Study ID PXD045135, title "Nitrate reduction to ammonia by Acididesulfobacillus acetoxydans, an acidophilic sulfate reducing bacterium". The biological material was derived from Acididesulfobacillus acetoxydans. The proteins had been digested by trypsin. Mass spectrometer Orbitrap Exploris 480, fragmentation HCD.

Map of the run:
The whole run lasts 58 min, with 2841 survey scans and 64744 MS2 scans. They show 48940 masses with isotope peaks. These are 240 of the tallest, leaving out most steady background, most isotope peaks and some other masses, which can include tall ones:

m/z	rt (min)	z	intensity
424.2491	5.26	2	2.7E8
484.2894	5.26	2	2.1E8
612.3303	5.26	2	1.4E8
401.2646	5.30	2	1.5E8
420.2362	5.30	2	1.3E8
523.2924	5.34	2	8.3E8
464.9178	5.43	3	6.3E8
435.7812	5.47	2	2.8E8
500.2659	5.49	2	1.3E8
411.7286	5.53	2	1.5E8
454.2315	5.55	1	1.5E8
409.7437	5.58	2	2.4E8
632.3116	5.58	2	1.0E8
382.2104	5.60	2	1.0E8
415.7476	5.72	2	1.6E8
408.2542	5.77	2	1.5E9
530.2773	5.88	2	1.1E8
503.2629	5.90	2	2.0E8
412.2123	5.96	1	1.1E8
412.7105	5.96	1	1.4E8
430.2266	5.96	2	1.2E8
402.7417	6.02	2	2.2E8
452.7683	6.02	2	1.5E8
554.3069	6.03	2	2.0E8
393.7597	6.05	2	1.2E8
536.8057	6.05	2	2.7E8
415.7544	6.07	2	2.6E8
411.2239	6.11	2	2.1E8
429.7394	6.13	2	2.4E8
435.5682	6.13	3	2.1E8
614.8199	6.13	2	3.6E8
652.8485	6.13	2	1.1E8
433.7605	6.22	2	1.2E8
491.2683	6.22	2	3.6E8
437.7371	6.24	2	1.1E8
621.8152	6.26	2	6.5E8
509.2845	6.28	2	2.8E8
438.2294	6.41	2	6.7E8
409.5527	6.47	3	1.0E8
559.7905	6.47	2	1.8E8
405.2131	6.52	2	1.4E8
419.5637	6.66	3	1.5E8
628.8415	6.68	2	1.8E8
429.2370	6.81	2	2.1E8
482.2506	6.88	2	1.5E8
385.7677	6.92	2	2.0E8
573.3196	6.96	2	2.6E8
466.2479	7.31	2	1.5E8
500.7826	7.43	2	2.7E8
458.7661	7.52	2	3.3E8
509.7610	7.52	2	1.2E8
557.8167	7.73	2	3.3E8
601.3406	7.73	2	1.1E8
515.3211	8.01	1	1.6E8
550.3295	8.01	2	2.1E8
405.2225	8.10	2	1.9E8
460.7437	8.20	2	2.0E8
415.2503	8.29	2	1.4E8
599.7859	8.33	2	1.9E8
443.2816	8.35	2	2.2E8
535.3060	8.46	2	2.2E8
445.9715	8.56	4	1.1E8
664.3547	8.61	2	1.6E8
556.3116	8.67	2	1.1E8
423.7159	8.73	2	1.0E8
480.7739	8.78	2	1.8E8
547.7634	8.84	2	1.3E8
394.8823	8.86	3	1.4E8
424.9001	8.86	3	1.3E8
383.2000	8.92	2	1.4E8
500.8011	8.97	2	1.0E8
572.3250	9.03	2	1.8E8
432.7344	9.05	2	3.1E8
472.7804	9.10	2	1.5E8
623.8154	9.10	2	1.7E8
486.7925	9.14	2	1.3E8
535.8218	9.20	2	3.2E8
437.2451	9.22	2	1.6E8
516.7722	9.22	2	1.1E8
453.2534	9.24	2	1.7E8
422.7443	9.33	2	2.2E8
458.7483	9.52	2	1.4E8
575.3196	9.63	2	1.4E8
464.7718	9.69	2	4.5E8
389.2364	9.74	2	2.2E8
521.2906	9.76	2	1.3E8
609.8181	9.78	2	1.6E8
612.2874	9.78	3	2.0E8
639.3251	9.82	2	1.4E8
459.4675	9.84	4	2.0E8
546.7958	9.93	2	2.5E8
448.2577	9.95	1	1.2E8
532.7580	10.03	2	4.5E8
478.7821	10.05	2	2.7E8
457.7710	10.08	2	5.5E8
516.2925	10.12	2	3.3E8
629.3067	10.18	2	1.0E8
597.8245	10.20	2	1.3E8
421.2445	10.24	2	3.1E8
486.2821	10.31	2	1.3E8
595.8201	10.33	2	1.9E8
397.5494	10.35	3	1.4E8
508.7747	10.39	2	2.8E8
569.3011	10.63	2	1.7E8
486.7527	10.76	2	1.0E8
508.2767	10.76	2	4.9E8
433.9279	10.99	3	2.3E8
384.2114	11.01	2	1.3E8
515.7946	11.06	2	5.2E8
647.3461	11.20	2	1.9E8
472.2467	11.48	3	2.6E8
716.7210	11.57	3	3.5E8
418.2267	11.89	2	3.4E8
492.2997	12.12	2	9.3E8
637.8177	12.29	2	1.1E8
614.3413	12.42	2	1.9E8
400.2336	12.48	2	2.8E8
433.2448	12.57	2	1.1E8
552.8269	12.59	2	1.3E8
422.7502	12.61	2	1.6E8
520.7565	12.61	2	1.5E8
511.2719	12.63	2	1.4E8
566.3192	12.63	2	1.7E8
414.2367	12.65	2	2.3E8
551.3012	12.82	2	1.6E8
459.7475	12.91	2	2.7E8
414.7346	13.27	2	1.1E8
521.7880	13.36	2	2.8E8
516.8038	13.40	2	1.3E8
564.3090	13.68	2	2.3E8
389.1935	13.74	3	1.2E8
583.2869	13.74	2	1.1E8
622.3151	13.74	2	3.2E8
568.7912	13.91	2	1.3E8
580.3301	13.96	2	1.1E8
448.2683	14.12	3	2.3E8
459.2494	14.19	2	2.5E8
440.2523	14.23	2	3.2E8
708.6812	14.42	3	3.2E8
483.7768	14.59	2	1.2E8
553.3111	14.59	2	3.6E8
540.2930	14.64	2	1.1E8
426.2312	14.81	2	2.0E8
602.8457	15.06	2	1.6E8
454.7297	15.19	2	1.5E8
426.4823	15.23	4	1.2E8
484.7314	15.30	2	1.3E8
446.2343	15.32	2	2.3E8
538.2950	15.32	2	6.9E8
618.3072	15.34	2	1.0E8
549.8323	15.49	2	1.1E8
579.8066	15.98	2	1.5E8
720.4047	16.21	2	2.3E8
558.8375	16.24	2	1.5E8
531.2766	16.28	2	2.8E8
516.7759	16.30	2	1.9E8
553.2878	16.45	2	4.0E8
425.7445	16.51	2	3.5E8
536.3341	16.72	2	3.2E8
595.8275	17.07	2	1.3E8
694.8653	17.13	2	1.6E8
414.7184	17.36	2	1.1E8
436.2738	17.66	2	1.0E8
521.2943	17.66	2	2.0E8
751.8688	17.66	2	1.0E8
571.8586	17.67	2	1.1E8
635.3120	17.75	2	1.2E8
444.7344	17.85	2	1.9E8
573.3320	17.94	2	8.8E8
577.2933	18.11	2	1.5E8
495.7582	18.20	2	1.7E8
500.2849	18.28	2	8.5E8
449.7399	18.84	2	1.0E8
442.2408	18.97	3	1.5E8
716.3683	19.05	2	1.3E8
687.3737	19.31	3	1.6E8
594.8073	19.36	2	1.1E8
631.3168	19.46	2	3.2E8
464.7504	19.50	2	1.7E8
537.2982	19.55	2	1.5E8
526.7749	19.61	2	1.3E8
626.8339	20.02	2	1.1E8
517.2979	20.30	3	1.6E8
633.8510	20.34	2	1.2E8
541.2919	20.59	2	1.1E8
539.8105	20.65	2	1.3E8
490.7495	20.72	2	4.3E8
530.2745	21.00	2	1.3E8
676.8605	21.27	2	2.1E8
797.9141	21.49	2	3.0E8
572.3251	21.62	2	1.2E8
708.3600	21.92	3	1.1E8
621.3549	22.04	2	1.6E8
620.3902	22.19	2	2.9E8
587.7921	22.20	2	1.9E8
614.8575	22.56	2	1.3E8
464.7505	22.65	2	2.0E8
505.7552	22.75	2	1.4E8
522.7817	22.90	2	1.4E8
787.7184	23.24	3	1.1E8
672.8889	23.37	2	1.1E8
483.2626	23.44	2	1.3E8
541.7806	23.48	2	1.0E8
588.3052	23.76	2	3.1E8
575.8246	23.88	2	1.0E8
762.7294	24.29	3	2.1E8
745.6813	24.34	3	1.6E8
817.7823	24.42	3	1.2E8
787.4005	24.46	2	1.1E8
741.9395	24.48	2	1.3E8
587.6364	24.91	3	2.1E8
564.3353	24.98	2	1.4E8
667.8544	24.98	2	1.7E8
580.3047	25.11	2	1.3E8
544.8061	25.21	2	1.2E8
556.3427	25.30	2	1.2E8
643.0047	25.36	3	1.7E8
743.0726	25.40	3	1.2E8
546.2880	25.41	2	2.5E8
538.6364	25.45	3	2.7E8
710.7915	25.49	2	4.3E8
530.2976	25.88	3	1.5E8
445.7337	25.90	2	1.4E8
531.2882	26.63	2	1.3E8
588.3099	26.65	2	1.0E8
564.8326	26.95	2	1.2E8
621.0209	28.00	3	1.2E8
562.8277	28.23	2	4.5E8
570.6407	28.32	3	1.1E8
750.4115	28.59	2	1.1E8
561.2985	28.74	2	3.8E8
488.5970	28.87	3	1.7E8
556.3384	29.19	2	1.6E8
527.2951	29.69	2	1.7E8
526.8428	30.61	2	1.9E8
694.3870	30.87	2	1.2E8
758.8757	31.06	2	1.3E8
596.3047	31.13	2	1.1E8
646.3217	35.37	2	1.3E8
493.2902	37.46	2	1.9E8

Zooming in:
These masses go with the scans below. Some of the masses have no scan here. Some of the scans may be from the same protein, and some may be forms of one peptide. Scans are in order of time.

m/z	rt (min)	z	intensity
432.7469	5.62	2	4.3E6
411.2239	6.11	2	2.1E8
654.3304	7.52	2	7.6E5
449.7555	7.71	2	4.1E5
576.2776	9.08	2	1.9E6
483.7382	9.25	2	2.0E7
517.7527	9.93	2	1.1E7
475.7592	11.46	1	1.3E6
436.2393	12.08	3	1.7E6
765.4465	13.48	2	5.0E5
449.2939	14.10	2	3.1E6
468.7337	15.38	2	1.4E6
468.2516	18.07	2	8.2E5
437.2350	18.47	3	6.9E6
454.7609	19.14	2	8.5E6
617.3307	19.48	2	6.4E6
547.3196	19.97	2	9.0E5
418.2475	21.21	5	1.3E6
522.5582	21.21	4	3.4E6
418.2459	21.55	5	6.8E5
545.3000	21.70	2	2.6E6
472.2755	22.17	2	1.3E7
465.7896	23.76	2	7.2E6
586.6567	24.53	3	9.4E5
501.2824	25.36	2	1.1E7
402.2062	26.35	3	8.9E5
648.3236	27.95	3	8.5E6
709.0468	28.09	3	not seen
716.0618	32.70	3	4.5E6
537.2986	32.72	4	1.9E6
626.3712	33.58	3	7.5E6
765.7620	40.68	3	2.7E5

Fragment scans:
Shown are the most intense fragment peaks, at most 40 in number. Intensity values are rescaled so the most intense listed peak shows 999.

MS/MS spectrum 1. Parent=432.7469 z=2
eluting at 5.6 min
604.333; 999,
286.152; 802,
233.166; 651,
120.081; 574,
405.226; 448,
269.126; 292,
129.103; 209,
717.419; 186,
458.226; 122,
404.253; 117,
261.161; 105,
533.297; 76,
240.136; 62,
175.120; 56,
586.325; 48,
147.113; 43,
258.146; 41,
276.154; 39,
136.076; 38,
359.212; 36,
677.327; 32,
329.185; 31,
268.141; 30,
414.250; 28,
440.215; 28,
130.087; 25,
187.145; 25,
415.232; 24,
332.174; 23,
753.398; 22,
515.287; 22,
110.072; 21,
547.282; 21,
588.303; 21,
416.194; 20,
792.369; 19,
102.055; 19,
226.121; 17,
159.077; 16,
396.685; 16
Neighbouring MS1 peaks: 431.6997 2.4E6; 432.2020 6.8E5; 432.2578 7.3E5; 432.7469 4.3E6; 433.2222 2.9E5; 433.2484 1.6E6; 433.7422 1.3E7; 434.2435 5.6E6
Fragment assignments:
y5	604.333
a2	233.166
imm F	120.081
y1-H2O	129.103
y6	717.419
internal AEKE	458.226
y3	404.253
b2	261.161
y4	533.297
y5-H2O	586.325
y1	147.113
y2-H2O	258.146
y2	276.154
y6^2+	359.212
internal AEK	329.185
y1-NH3	130.087
y4-H2O	515.287
imm E	102.055
Potential peptides:
- FIAEKEK (very strong, 99%)

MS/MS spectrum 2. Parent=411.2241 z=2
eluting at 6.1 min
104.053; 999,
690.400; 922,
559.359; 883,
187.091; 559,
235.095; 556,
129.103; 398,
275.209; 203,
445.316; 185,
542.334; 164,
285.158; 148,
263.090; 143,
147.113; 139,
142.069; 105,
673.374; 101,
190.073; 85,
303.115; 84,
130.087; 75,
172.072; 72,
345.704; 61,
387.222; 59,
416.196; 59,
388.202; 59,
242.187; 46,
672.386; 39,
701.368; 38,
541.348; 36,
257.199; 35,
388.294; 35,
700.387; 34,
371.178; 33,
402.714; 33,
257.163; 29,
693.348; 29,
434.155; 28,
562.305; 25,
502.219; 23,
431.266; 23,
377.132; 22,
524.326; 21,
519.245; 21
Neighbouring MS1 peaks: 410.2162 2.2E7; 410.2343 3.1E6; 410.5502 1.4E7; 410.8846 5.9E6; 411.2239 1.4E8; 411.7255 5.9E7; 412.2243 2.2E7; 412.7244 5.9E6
Fragment assignments:
imm M	104.053
y6	690.400
y5	559.359
a2	235.095
y1-H2O	129.103
y2	275.209
y4	445.316
y5-NH3	542.334
internal NGL	285.158
b2	263.090
y1	147.113
y6-NH3	673.374
internal MNG	303.115
y1-NH3	130.087
internal NG	172.072
y6^2+	345.704
internal MNGL	416.196
internal LK	242.187
y2-H2O	257.199
y3	388.294
p-NH3^2+	402.714
b4	434.155
b3	377.132
Potential peptides:
- MMNGLKK (very strong, 99%)

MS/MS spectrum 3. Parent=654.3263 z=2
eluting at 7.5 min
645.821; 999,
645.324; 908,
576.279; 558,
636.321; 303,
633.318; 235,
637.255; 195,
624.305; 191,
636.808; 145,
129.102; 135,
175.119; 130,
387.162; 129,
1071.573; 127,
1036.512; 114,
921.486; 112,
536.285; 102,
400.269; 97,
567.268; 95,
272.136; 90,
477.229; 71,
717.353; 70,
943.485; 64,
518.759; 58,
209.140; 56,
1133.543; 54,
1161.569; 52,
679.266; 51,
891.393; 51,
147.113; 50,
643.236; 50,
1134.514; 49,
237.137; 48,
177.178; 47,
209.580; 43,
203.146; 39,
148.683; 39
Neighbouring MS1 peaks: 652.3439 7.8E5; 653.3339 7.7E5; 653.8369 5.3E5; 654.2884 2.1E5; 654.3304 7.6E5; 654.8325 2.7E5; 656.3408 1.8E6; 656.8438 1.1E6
Fragment assignments:
p-NH3^2+	645.821
p-H2O^2+	645.324
y9^2+	576.279
y1	175.119
b3	387.162
y8	1036.512
y7	921.486
b9^2+	567.268
b2	272.136
y8^2+	518.759
b9	1133.543
b5	679.266
y9-NH3	1134.514
Potential peptides:
- RDDYELRQGR (strong, 95%)

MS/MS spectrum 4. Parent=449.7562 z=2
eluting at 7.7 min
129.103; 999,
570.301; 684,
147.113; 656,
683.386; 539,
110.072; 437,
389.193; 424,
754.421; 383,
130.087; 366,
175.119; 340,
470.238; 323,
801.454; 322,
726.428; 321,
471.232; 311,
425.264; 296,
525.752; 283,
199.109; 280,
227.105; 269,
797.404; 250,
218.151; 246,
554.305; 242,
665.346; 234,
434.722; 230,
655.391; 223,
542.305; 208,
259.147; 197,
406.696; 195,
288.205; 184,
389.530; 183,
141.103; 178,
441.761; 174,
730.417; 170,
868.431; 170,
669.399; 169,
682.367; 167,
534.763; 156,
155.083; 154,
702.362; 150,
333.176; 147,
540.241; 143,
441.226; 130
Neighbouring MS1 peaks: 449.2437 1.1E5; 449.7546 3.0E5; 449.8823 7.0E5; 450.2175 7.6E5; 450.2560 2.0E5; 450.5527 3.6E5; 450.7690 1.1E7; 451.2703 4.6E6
Fragment assignments:
y1-H2O	129.103
y1	147.113
y1-NH3	130.087
y7	801.454
a2	141.103
y6	730.417
b5	540.241
Potential peptides:
- PANEQVLK (very strong, 98%)

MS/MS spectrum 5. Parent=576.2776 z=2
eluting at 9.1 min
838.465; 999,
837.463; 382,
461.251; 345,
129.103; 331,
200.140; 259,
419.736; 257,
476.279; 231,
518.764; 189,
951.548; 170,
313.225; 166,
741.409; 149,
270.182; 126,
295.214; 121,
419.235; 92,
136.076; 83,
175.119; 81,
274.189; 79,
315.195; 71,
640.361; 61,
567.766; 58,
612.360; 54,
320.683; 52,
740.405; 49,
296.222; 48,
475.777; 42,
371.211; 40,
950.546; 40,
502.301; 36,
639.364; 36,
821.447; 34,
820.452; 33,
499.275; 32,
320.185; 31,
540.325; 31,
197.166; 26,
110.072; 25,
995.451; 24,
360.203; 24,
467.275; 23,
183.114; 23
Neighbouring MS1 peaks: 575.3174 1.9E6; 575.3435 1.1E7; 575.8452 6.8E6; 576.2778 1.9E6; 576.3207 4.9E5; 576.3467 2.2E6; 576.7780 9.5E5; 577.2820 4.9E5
Fragment assignments:
y7^2+	461.251
y8^2+	518.764
y6-NH3	741.409
imm Y	136.076
y1	175.119
y5^2+	315.195
p-NH3^2+	567.766
y5-NH3	612.360
y4-NH3	499.275
y3	360.203
Potential peptides:
- DDYELRQGR (very strong, 99%)
Another precursor seems to contribute: AKLPTHVEVR [z=2] - b2 200.140, y2 274.189, b3 313.225, y4 502.301, y5 639.364, y6 740.405, y7 837.463, y8 950.546

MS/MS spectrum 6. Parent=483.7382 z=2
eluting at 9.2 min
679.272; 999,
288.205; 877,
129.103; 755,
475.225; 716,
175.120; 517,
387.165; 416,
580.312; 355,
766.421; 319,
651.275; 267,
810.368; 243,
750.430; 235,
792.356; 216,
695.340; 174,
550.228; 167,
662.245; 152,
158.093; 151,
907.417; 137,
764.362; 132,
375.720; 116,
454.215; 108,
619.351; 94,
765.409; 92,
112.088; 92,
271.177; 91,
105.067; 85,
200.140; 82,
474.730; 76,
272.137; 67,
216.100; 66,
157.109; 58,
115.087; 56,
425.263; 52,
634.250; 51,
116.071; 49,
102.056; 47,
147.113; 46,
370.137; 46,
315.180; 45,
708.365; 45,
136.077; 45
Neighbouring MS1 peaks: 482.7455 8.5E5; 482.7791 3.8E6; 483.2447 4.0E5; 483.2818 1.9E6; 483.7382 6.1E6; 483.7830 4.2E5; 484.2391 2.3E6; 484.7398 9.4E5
Against scan 3, the neutral mass is about 341.18 Da lighter. Recurring here: that scan's b2, b3, b5 and y1. Moved by the same mass: scan 3's b9 to 792.356 (b6 here), y7 to 580.312 (y4 here), y8 to 695.340 (y5 here).
Fragment assignments:
b5	679.272
y2	288.205
p-NH3^2+	475.225
y1	175.120
b3	387.165
y4	580.312
a5	651.275
y6	810.368
b6	792.356
y5	695.340
b4	550.228
b5-NH3	662.245
y1-NH3	158.093
a6	764.362
imm R-NH3	112.088
y2-NH3	271.177
p-H2O^2+	474.730
b2	272.137
y1-H2O	157.109
imm E	102.056
b3-NH3	370.137
imm Y	136.077
Potential peptides:
- RDDYELR (very strong, 99%)

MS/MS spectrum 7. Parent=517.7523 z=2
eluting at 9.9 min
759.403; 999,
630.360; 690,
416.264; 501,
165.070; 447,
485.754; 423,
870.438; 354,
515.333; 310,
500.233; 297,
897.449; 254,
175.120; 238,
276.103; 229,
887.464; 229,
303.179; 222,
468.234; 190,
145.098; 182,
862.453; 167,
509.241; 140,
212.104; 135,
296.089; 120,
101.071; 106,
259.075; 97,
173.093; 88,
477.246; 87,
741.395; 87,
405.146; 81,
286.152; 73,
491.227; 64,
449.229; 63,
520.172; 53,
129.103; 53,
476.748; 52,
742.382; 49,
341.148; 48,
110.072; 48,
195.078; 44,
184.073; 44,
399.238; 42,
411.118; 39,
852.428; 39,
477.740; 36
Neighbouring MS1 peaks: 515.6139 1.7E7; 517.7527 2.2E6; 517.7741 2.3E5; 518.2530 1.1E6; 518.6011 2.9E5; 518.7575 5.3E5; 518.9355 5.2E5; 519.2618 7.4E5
Fragment assignments:
y6	759.403
y5	630.360
y3	416.264
p-CH4SO^2+	485.754
y7-NH3	870.438
y4	515.333
y1	175.120
b2	276.103
y7	887.464
y2	303.179
p-NH3^2+	509.241
b2-CH4SO	212.104
imm Q	101.071
b2-NH3	259.075
y6-H2O	741.395
b3	405.146
y2-NH3	286.152
b4	520.172
y6-NH3	742.382
b3-CH4SO	341.148
y3-NH3	399.238
Potential peptides:
- M(+15.99)QEDVLQR (very strong, 99%)

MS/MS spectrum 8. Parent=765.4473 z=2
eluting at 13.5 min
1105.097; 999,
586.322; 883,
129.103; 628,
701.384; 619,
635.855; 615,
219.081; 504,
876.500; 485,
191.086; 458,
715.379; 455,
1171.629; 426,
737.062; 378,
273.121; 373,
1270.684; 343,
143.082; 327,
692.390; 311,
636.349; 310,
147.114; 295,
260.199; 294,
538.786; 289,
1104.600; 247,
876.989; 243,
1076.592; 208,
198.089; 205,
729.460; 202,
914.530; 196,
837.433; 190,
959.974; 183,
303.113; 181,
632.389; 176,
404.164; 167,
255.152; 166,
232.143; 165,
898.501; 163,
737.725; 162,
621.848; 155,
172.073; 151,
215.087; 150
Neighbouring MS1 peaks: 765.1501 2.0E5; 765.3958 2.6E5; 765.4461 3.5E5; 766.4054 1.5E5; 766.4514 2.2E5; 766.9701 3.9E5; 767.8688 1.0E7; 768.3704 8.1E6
Fragment assignments:
b10^2+	586.322
y1-H2O	129.103
b11^2+	635.855
b10	1171.629
b11	1270.684
b12^2+	692.390
y1	147.114
y2	260.199
b8	914.530
b5	632.389
y8	898.501
Potential peptides:
- SKLFRPANEQVLK (strong, 85%)
- another sequence or form (very weak, 15%)

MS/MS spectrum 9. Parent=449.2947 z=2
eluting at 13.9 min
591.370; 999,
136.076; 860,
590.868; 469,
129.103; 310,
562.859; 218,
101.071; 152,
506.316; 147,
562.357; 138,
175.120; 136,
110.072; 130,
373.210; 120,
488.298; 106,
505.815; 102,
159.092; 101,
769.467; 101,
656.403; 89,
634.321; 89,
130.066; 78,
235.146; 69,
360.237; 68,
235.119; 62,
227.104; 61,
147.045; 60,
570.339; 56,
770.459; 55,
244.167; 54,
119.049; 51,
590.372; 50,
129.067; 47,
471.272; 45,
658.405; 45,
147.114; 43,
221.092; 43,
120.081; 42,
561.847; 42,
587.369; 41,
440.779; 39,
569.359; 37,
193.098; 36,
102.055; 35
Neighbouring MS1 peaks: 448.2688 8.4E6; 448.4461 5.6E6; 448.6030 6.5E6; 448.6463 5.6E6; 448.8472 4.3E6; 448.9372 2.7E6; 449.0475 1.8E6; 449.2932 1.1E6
Fragment assignments:
y1-H2O	129.103
y3	373.210
y7	769.467
y6	656.403
y1	147.114
p-NH3^2+	440.779
imm E	102.055
Potential peptides:
- KLGLLPEK (strong, 90%)

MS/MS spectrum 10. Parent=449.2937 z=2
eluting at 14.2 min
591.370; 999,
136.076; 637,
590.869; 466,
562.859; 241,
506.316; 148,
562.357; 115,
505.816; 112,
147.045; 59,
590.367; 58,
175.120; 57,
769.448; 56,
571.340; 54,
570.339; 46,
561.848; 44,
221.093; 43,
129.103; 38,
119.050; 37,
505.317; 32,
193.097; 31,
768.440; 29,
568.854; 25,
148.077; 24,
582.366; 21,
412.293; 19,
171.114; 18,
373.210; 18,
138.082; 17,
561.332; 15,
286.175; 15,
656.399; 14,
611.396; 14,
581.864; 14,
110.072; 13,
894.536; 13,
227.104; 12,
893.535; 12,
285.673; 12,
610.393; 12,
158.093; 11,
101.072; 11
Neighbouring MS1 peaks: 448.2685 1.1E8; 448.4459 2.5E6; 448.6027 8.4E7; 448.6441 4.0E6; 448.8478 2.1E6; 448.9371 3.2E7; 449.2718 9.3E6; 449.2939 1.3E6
Fragment assignments:
y1-H2O	129.103
b4	412.293
y3	373.210
y6	656.399
Potential peptides:
- KLGLLPEK (strong, 90%)

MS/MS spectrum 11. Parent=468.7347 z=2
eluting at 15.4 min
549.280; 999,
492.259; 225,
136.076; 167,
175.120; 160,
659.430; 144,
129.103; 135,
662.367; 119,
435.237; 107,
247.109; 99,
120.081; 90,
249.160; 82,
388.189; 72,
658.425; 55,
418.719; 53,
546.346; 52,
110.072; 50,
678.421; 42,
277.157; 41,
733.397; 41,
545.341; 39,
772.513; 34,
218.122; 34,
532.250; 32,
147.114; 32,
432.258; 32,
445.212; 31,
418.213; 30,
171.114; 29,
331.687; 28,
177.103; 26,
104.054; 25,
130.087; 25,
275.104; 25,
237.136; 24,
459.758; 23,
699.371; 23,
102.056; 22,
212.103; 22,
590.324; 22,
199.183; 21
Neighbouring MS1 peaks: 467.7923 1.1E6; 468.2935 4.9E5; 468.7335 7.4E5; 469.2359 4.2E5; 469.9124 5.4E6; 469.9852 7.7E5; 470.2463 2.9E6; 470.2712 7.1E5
Fragment assignments:
y5	549.280
y4	492.259
imm Y	136.076
y1	175.120
y6	662.367
y3	435.237
a2	247.109
internal YL-CO	249.160
b3	388.189
internal YL	277.157
y5-NH3	532.250
b4	445.212
y3-NH3	418.213
internal LG	171.114
y6^2+	331.687
b2	275.104
imm E	102.056
internal GGP	212.103
Potential peptides:
- (-18.01)-EYLGGPYR (moderate, 75%)
- another sequence or form (very weak, 25%)

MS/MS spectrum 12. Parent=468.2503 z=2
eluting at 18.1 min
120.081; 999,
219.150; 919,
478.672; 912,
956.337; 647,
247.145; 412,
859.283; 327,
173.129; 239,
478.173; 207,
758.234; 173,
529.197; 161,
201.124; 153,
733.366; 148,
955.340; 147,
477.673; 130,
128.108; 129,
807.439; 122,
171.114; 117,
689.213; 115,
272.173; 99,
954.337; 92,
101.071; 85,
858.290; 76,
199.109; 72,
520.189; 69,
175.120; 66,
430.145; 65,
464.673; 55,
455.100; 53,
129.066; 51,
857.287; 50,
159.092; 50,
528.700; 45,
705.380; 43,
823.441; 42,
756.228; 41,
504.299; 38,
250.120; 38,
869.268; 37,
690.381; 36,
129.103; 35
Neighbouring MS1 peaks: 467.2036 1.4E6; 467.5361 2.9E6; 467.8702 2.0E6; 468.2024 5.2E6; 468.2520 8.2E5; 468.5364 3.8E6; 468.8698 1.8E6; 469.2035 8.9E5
Fragment assignments:
b7	733.366
y7	807.439
a2	101.071
b2	129.066
Potential peptides:
- GAGYRVELA (strong, 90%)

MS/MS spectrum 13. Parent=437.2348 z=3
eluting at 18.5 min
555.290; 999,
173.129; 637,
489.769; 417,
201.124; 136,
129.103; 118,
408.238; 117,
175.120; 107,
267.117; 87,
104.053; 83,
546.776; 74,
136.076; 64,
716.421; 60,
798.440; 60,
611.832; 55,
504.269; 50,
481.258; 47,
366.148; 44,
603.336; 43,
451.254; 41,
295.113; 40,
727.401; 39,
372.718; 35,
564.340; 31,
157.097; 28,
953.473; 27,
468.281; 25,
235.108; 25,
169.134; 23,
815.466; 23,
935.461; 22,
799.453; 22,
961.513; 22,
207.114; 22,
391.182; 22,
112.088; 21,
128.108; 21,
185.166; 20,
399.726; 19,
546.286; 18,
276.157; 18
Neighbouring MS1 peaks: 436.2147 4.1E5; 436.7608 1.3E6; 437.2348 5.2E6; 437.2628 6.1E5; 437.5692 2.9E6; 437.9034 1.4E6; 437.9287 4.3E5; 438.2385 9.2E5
Fragment assignments:
y8^2+	555.290
a2	173.129
y7^2+	489.769
b2	201.124
y6^2+	408.238
y1	175.120
internal MY-CO	267.117
imm M	104.053
y8-NH3^2+	546.776
imm Y	136.076
y6-NH3	798.440
y9^2+	611.832
y7-NH3^2+	481.258
internal MYA	366.148
y3-NH3	451.254
internal MY	295.113
y5-NH3	727.401
y5^2+	372.718
y4-NH3	564.340
y3	468.281
internal YA	235.108
y6	815.466
y7-NH3	961.513
internal YA-CO	207.114
imm R-NH3	112.088
y6-NH3^2+	399.726
Potential peptides:
- SLMYAYIHRR (very strong, 99%)
Another precursor seems to contribute: GVLVLDEK [z=2] - b2 157.097, y2 276.157, y3 391.182, y4 504.269, y5 603.336, y6 716.421

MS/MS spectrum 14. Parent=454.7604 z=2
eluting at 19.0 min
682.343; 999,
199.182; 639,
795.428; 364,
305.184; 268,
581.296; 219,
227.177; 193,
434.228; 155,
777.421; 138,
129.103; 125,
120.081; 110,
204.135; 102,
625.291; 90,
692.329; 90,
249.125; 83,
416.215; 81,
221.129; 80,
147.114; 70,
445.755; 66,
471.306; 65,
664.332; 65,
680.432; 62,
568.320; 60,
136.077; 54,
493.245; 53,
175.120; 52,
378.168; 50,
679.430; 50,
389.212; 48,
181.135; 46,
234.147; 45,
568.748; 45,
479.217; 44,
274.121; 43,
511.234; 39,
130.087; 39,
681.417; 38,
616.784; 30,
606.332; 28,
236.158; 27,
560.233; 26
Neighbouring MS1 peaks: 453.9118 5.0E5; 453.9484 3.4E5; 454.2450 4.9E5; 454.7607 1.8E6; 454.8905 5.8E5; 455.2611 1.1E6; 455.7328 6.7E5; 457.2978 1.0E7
Fragment assignments:
y6	682.343
a2	199.182
y7	795.428
y3	305.184
y5	581.296
b2	227.177
y4	434.228
y7-H2O	777.421
y1-H2O	129.103
imm F	120.081
y2	204.135
internal TF	249.125
y4-H2O	416.215
internal TF-CO	221.129
y1	147.114
p-H2O^2+	445.755
y6-H2O	664.332
internal TFE	378.168
y7-H2O^2+	389.212
internal TFET	479.217
y1-NH3	130.087
Potential peptides:
- ILTFETGK (very strong, 99%)

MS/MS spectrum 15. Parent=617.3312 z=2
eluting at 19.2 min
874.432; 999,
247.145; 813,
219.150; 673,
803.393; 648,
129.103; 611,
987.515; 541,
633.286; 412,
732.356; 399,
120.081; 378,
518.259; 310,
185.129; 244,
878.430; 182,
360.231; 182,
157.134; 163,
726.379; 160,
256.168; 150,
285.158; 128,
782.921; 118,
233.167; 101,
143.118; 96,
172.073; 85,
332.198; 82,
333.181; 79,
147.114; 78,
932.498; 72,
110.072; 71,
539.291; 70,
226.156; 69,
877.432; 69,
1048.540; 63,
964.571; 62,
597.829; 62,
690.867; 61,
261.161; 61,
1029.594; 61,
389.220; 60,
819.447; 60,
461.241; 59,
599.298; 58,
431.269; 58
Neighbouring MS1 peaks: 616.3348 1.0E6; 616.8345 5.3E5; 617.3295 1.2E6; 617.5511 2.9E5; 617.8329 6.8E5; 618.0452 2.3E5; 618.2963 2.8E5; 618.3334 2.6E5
Fragment assignments:
y10	874.432
b2	247.145
a2	219.150
y9	803.393
y1-H2O	129.103
y11	987.515
y7	633.286
y8	732.356
imm F	120.081
y6	518.259
internal IA	185.129
b3	360.231
internal IA-CO	157.134
internal IAA	256.168
internal FI-CO	233.167
internal FIA	332.198
y3	333.181
y1	147.114
internal FI	261.161
y5	461.241
b4	431.269
Potential peptides:
- VFIAAVDGGAGEK (very strong, 99%)

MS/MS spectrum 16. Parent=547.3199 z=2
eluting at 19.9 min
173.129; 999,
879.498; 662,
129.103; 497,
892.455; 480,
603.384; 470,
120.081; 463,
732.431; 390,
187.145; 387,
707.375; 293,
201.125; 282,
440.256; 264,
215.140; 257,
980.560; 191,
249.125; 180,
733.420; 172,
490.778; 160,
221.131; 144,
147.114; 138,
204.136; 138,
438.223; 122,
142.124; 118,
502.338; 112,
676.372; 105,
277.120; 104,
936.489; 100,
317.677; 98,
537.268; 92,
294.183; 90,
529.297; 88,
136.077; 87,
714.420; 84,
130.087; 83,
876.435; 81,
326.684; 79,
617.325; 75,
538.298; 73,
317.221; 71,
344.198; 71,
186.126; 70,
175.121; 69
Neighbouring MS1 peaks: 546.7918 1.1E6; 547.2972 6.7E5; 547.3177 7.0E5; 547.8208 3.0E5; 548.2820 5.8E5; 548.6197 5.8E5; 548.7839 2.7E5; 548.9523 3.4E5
Fragment assignments:
y8	879.498
y1-H2O	129.103
y6	603.384
imm F	120.081
y7	732.431
a2	187.145
y8^2+	440.256
b2	215.140
y9	980.560
internal TF	249.125
y9^2+	490.778
internal TF-CO	221.131
y1	147.114
y2	204.136
y5	502.338
internal FE	277.120
y7-H2O	714.420
y1-NH3	130.087
y3	317.221
b3-H2O	344.198
y2-H2O	186.126
Potential peptides:
- LTFETGKIGK (very strong, 99%)

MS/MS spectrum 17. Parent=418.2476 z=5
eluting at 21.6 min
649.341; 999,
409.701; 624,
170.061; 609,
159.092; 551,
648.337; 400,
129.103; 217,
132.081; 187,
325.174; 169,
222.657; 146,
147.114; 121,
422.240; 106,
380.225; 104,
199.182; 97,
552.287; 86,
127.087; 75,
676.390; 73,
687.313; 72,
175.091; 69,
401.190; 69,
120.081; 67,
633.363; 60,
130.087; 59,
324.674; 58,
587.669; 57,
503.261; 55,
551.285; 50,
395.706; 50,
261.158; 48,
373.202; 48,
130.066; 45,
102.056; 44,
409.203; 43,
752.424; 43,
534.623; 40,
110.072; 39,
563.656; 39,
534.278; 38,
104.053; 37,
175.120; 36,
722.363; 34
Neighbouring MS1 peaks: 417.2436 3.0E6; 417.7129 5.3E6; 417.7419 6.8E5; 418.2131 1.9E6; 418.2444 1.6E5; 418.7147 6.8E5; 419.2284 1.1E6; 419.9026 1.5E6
Fragment assignments:
y1-H2O	129.103
y1	147.114
a2	199.182
y13^2+	676.390
y1-NH3	130.087
y3	261.158
imm H	110.072
y16^3+	563.656
Potential peptides:
- IITASIHPDKIRDVIGPGGK (weak, 60%)
- another sequence or form (weak, 40%)

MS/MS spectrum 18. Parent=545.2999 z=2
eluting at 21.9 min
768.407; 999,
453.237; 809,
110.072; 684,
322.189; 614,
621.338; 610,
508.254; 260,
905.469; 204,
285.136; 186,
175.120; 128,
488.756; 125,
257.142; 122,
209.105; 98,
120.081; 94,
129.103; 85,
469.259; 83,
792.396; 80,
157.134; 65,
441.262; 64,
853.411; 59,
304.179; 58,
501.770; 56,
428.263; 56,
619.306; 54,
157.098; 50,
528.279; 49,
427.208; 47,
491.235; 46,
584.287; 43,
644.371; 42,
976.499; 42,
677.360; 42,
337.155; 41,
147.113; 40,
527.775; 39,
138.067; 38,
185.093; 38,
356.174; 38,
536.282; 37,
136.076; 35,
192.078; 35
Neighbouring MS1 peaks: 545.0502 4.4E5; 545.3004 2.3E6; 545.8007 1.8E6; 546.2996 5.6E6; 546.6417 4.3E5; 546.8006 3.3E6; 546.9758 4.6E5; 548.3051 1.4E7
Fragment assignments:
b7	768.407
y7^2+	453.237
imm H	110.072
b3	322.189
y5	621.338
y4	508.254
y7	905.469
internal HF	285.136
y1	175.120
y8^2+	488.756
internal HF-CO	257.142
internal AH	209.105
imm F	120.081
b4	469.259
a2	157.134
a4	441.262
b3-H2O	304.179
y8	976.499
internal AHF	356.174
Potential peptides:
- LAHFIGEFR (very strong, 99%)

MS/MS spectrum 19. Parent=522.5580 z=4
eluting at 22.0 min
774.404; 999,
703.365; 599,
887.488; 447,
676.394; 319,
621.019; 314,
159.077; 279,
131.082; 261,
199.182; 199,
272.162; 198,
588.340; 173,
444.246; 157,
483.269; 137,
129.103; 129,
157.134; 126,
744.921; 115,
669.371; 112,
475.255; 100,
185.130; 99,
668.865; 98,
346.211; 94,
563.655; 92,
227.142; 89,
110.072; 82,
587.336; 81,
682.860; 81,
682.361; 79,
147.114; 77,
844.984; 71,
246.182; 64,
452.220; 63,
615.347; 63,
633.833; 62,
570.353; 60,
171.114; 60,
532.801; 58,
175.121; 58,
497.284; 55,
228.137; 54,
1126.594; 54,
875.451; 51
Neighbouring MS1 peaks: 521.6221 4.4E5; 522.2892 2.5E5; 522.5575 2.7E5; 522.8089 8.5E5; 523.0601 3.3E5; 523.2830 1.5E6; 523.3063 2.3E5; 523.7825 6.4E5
Fragment assignments:
y13^2+	676.394
y18^3+	621.019
y3^2+	131.082
a2	199.182
y1-H2O	129.103
y14^2+	744.921
y16^3+	563.655
imm H	110.072
y17^3+	587.336
y1	147.114
y16^2+	844.984
y11^2+	570.353
Potential peptides:
- IITASIHPDKIRDVIGPGGK (strong, 90%)
Another precursor seems to contribute: SALADLEGAAK [z=2] - b2 159.077, b3 272.162, y4 346.211, y5 475.255, y6 588.340, y7 703.365, y8 774.404, y9 887.488

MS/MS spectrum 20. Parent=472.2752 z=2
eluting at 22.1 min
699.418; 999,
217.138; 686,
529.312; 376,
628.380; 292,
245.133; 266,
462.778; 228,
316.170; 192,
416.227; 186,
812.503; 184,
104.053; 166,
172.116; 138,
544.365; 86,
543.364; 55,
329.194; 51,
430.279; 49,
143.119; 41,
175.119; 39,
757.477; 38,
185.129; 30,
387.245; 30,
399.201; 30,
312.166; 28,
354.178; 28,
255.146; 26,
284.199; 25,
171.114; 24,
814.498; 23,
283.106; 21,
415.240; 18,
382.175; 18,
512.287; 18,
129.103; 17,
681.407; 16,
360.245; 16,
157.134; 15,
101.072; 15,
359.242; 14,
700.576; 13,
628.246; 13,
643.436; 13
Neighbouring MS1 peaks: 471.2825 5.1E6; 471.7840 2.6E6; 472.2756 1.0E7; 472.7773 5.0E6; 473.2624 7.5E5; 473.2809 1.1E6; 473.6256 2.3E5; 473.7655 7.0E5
Fragment assignments:
y7	699.418
a2	217.138
y5	529.312
y6	628.380
b2	245.133
b3	316.170
y4	416.227
y8	812.503
imm M	104.053
y3	329.194
internal AV-CO	143.119
y1	175.119
internal LA	185.129
a4	387.245
y4-NH3	399.201
y3-NH3	312.166
y2-NH3	255.146
internal LAV	284.199
internal AV	171.114
b4	415.240
y5-NH3	512.287
y7-H2O	681.407
internal LA-CO	157.134
Potential peptides:
- MLAVLSGPR (very strong, 99%)

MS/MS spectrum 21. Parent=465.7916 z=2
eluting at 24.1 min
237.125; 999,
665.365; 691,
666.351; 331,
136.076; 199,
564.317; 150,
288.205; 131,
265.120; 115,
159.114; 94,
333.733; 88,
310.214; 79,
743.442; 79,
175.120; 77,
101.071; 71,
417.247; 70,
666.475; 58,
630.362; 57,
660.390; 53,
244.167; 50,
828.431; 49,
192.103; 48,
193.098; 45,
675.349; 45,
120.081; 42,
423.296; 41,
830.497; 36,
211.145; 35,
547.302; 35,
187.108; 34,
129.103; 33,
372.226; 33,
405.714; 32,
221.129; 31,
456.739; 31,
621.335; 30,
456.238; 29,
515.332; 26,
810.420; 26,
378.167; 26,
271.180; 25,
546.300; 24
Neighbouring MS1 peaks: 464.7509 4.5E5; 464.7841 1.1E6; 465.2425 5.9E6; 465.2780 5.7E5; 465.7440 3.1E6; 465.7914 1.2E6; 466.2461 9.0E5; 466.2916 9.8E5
Fragment assignments:
a2	237.125
imm Y	136.076
b2	265.120
y6^2+	333.733
internal PLV	310.214
y2	244.167
internal PLVL	423.296
y1-H2O	129.103
Potential peptides:
- TYPLVLPK (moderate, 75%)
- another sequence or form (very weak, 25%)

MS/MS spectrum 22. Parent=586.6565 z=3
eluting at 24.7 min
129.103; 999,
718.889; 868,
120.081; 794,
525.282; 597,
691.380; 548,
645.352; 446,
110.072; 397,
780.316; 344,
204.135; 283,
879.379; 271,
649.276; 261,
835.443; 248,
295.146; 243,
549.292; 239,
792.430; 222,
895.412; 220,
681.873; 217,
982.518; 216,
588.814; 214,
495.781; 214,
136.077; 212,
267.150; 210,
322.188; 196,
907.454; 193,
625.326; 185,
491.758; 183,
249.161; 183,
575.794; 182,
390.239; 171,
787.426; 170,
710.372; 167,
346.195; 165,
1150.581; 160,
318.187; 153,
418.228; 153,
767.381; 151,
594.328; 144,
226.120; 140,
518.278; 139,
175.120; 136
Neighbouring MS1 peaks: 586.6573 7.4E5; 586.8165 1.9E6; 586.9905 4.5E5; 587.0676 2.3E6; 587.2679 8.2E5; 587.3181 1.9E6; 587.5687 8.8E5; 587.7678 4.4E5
Against scan 18, the neutral mass is about 668.36 Da heavier. Recurring here: scan 18's b3 and y1. Shifted by that mass, divided by the ion's charge: that scan's y7^2+ to 787.426 (y13^2+ here).
Fragment assignments:
y12^2+	718.889
imm F	120.081
y13^3+	525.282
y11^2+	645.352
imm H	110.072
b14^2+	792.430
y10^2+	588.814
y8^2+	495.781
b3	322.188
y13^2+	787.426
y12-NH3^2+	710.372
y1	175.120
Potential peptides:
- LAHFIGEFRQEALAR (strong, 90%)
Another precursor seems to contribute: SKGPHGVTAFLVDKDTPGFSVGK [z=4] - y2 204.135, y4 390.239, y6 594.328, y7 691.380, b9 835.443, y9 907.454, b10 982.518, y11 1150.581

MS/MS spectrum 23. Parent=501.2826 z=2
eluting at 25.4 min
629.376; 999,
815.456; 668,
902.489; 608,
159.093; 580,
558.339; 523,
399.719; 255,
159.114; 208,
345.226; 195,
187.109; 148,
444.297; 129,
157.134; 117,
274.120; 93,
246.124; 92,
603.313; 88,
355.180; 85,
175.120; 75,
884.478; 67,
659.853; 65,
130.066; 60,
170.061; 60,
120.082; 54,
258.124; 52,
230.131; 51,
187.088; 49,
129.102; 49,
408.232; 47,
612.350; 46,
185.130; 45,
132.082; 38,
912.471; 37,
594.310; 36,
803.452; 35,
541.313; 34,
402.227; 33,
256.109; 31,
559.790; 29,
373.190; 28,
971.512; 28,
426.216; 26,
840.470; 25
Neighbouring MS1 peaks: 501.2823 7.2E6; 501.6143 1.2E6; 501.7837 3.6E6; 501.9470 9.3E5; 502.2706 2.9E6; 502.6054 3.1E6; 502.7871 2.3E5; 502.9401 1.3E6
Fragment assignments:
y6	629.376
y7	815.456
y8	902.489
imm W	159.093
y5	558.339
y7-NH3^2+	399.719
a2	159.114
y3	345.226
b2	187.109
y4	444.297
internal SW	274.120
internal SW-CO	246.124
b3-H2O	355.180
y1	175.120
y8-H2O	884.478
internal WA	258.124
internal WA-CO	230.131
y7^2+	408.232
y6-NH3	612.350
y5-NH3	541.313
internal SW-H2O	256.109
b3	373.190
b4-H2O	426.216
Potential peptides:
- VSWANVGLR (very strong, 99%)

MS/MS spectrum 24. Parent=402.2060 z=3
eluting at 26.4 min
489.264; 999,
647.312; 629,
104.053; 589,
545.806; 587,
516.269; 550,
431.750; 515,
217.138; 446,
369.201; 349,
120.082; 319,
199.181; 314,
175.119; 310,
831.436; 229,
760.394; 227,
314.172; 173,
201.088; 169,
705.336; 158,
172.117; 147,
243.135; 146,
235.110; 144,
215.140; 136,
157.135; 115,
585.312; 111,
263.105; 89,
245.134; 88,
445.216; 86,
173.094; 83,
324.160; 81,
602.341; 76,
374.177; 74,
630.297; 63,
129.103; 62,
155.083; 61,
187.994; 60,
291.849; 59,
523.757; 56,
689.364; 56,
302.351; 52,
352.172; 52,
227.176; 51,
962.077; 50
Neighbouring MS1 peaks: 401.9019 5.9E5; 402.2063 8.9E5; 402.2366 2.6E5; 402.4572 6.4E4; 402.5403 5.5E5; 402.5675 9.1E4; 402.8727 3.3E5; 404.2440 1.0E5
Fragment assignments:
y5	647.312
imm M	104.053
y4	516.269
a2	217.138
y3	369.201
imm F	120.082
y1	175.119
y7	831.436
y6	760.394
internal LEA	314.172
internal EA	201.088
internal LE	243.135
internal LE-CO	215.140
b2	245.134
b4	445.216
internal EA-CO	173.094
y5^2+	324.160
b3	374.177
y3-NH3	352.172
Potential peptides:
- MLEAIMFGHR (very strong, 99%)

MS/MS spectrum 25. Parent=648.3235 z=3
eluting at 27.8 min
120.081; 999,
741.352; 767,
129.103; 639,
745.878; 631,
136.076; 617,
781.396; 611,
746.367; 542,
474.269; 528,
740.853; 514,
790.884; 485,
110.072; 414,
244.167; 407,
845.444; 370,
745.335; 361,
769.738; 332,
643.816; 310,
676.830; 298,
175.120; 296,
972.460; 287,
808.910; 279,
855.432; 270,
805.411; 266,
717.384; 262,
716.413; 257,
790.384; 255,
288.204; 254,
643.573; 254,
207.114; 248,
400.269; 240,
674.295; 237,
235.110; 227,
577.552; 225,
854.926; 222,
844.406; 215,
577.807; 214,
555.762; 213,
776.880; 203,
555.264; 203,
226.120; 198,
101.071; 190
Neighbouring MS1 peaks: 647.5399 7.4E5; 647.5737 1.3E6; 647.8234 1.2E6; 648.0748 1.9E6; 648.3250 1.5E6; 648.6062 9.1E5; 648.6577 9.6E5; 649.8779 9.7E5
Fragment assignments:
imm F	120.081
y1-H2O	129.103
y15^2+	745.878
y16^2+	781.396
y2	244.167
y17^2+ 13C	855.432
a2	207.114
b2	235.110
y17^2+	854.926
y11-H2O^2+	577.807
b16-H2O^2+	776.880
Potential peptides:
- FSFAGGGFVMARPSGTEPK (weak, 60%)
- another sequence or form (weak, 40%)
Another precursor seems to contribute: RAGEMEAVQHLEEVYENKGEIR [z=4] - y1 175.120, y2 288.204, y4 474.269, b6 674.295, y6 716.413, b7 745.335, b8 844.406, b9 972.460

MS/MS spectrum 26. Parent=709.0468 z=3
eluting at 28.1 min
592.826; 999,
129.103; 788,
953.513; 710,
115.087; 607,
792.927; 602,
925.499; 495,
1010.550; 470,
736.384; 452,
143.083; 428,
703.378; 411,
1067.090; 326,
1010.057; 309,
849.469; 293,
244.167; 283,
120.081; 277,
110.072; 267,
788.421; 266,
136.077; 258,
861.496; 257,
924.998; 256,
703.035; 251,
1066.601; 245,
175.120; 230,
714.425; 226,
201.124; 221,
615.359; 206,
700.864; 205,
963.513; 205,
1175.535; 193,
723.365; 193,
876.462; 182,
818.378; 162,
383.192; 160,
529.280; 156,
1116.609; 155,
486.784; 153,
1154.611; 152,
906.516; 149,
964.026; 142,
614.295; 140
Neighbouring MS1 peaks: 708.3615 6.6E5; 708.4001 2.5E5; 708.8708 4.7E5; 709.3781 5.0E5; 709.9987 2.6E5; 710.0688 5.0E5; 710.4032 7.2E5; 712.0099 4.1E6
Fragment assignments:
y11^2+	592.826
y15^2+	792.927
y14^2+	736.384
p-NH3^3+	703.378
y16^2+	849.469
y1	175.120
y13^2+	700.864
y9^2+	486.784
Potential peptides:
- QADLLLATDPDSDRLGVVAR (strong, 90%)

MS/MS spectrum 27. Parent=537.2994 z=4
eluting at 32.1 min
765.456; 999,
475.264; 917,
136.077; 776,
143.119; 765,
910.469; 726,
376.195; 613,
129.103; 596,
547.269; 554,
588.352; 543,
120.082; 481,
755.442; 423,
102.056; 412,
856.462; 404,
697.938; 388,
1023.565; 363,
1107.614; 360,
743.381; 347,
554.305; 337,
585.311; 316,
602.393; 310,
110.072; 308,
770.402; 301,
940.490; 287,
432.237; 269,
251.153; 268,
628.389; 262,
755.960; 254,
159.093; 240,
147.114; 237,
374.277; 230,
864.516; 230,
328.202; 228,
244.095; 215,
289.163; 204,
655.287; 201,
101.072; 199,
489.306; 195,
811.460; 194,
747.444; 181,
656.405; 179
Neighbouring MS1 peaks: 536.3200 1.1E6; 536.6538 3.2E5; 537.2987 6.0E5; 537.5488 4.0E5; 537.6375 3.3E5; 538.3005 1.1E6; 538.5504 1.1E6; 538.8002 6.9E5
Fragment assignments:
y6	765.456
imm Y	136.077
a2	143.119
y1-H2O	129.103
imm E	102.056
y9	1107.614
y9^2+	554.305
y5	602.393
imm H	110.072
b9	940.490
y1	147.114
y3	374.277
y7	864.516
imm Q	101.072
y4	489.306
b8	811.460
y6-H2O	747.444
Potential peptides:
- GLLHYVGAEVDQVYLDKVK (very strong, 99%)

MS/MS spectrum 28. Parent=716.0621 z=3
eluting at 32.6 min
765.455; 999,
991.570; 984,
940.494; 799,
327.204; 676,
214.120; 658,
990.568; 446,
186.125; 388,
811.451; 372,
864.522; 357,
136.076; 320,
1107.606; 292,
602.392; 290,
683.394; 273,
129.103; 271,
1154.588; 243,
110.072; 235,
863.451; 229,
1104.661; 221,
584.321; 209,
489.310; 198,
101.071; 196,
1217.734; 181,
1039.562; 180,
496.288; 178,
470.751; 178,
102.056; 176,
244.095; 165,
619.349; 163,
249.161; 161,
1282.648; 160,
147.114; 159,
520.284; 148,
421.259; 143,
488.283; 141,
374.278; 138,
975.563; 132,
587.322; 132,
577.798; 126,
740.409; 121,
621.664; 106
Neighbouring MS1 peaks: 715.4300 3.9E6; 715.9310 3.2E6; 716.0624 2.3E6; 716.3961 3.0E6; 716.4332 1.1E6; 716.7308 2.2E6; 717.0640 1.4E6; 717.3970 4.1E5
Same neutral mass as scan 27, in a different charge state. Recurring here: that scan's b9, y1, y3, y4, y5, y6, y7 and y9.
Fragment assignments:
y6	765.455
b9	940.494
b8	811.451
y7	864.522
imm Y	136.076
y9	1107.606
y5	602.392
b6	683.394
y1-H2O	129.103
b11	1154.588
imm H	110.072
y15^2+	863.451
b5	584.321
y4	489.310
imm Q	101.071
b10	1039.562
b9^2+	470.751
imm E	102.056
internal DQ	244.095
b12	1282.648
y1	147.114
b10^2+	520.284
b4	421.259
y8-NH3^2+	488.283
y3	374.278
y8-NH3	975.563
b11^2+	577.798
b7	740.409
y16^3+	621.664
Potential peptides:
- GLLHYVGAEVDQVYLDKVK (very strong, 99%)

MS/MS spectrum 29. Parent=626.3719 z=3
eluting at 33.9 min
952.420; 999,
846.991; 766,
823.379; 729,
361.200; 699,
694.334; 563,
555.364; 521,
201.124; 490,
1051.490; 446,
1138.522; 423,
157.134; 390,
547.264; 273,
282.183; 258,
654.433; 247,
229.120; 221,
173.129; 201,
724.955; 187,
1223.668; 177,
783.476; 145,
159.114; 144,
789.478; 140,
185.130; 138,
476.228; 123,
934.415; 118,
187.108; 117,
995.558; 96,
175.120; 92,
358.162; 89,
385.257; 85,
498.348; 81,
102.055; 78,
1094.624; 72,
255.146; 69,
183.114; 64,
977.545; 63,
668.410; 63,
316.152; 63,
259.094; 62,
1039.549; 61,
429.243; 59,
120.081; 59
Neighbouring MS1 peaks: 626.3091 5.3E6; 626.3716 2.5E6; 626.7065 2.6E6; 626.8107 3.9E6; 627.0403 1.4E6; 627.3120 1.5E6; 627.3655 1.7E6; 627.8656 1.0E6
Fragment assignments:
y15^2+	846.991
y5	555.364
a2	157.134
y6	654.433
y13^2+	724.955
b11	1223.668
y7	783.476
y14^2+	789.478
b2	185.130
b9	995.558
y1	175.120
internal LDE	358.162
y3	385.257
y4	498.348
imm E	102.055
b10	1094.624
y2-NH3	255.146
b9-H2O	977.545
y12^2+	668.410
internal SVE	316.152
Potential peptides:
- ALDEIRPISVEVGLLPR (very strong, 99%)

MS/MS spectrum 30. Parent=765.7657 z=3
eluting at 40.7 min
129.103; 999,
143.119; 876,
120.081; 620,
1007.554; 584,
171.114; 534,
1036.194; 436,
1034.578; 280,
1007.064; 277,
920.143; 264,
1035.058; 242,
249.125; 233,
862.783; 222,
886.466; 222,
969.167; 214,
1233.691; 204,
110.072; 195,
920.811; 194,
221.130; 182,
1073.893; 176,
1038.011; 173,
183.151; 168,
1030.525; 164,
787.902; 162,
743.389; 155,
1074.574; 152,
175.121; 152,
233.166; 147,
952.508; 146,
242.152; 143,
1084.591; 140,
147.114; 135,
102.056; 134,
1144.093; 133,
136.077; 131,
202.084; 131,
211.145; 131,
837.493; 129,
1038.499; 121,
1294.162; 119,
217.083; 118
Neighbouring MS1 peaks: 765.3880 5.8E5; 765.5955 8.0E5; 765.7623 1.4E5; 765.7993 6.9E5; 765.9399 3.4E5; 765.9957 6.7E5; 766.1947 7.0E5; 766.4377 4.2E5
Fragment assignments:
y1-H2O	129.103
imm F	120.081
y9	1034.578
y12	1233.691
imm H	110.072
y14^2+	743.389
y1	147.114
imm E	102.056
b2-NH3	211.145
Potential peptides:
- KVLADLAVHDAGAFTELVNLAK (weak, 60%)
- another sequence or form (weak, 40%)

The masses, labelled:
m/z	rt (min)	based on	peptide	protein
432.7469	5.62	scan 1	FIAEKEK	Phosphoglucomutase (A0A8S0X5N7)
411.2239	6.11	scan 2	MMNGLKK	rplT
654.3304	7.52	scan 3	RDDYELRQGR	Phosphoglucomutase (A0A8S0X5N7)
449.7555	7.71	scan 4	PANEQVLK	rplT
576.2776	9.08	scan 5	DDYELRQGR	Phosphoglucomutase (A0A8S0X5N7)
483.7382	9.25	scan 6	RDDYELR	Phosphoglucomutase (A0A8S0X5N7)
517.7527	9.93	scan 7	M(+15.99)QEDVLQR	pnp
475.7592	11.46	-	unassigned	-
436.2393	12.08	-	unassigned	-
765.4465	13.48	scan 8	SKLFRPANEQVLK	rplT
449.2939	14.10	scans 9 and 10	KLGLLPEK	Phosphoglucomutase (A0A8S0X5N7)
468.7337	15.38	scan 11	(-18.01)-EYLGGPYR (uncertain)	Phosphoglucomutase (A0A8S0X5N7), if the peptide is right
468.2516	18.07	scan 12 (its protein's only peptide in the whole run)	GAGYRVELA	Stage 0 sporulation protein A homolog (A0A8S0WII9) (rests on one peptide)
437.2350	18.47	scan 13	SLMYAYIHRR	rplT
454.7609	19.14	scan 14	ILTFETGK	pnp
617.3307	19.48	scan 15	VFIAAVDGGAGEK	pnp
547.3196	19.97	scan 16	LTFETGKIGK	pnp
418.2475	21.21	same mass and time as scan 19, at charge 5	IITASIHPDKIRDVIGPGGK	pnp
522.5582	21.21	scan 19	IITASIHPDKIRDVIGPGGK	pnp
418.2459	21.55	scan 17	IITASIHPDKIRDVIGPGGK (uncertain)	pnp, if the peptide is right
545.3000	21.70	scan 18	LAHFIGEFR	pnp
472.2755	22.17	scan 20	MLAVLSGPR	pnp
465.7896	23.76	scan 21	TYPLVLPK (uncertain)	Phosphoglucomutase (A0A8S0X5N7), if the peptide is right
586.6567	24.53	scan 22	LAHFIGEFRQEALAR	pnp
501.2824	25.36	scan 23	VSWANVGLR	Recombinase (A0A8S0X4Y4)
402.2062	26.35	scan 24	MLEAIMFGHR	pnp
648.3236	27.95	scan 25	FSFAGGGFVMARPSGTEPK (uncertain)	Phosphoglucomutase (A0A8S0X5N7), if the peptide is right
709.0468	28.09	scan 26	QADLLLATDPDSDRLGVVAR	Phosphoglucomutase (A0A8S0X5N7)
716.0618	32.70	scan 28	GLLHYVGAEVDQVYLDKVK	Phosphoglucomutase (A0A8S0X5N7)
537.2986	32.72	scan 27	GLLHYVGAEVDQVYLDKVK	Phosphoglucomutase (A0A8S0X5N7)
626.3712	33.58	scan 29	ALDEIRPISVEVGLLPR	pnp
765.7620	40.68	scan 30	KVLADLAVHDAGAFTELVNLAK (uncertain)	rplT, if the peptide is right

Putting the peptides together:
- Scans 1, 3, 5, 6, 9, 10, 26, 27 and 28: 7 peptides of Phosphoglucomutase (DEACI_2489, A0A8S0X5N7). These scans cover residues 196-214, 295-314, 343-350, 383-389 and 497-506 of its 586 residues. Scans 11, 21 and 25 may belong here too.
- Scans 2, 4, 8 and 13: 4 peptides of Large ribosomal subunit protein bL20 (rplT, A0A8S0W1U9). These scans cover residues 29-51 and 79-85 of its 119 residues. Scan 30 may belong here too.
- Scans 7, 14, 15, 16, 18, 19, 20, 22, 24 and 29: 10 peptides of Polyribonucleotide nucleotidyltransferase (pnp, A0A8S0WH99). These scans cover residues 1-8, 16-26, 202-211, 216-230, 325-341, 542-550, 560-579 and 600-612 of its 718 residues. Scan 17 may belong here too.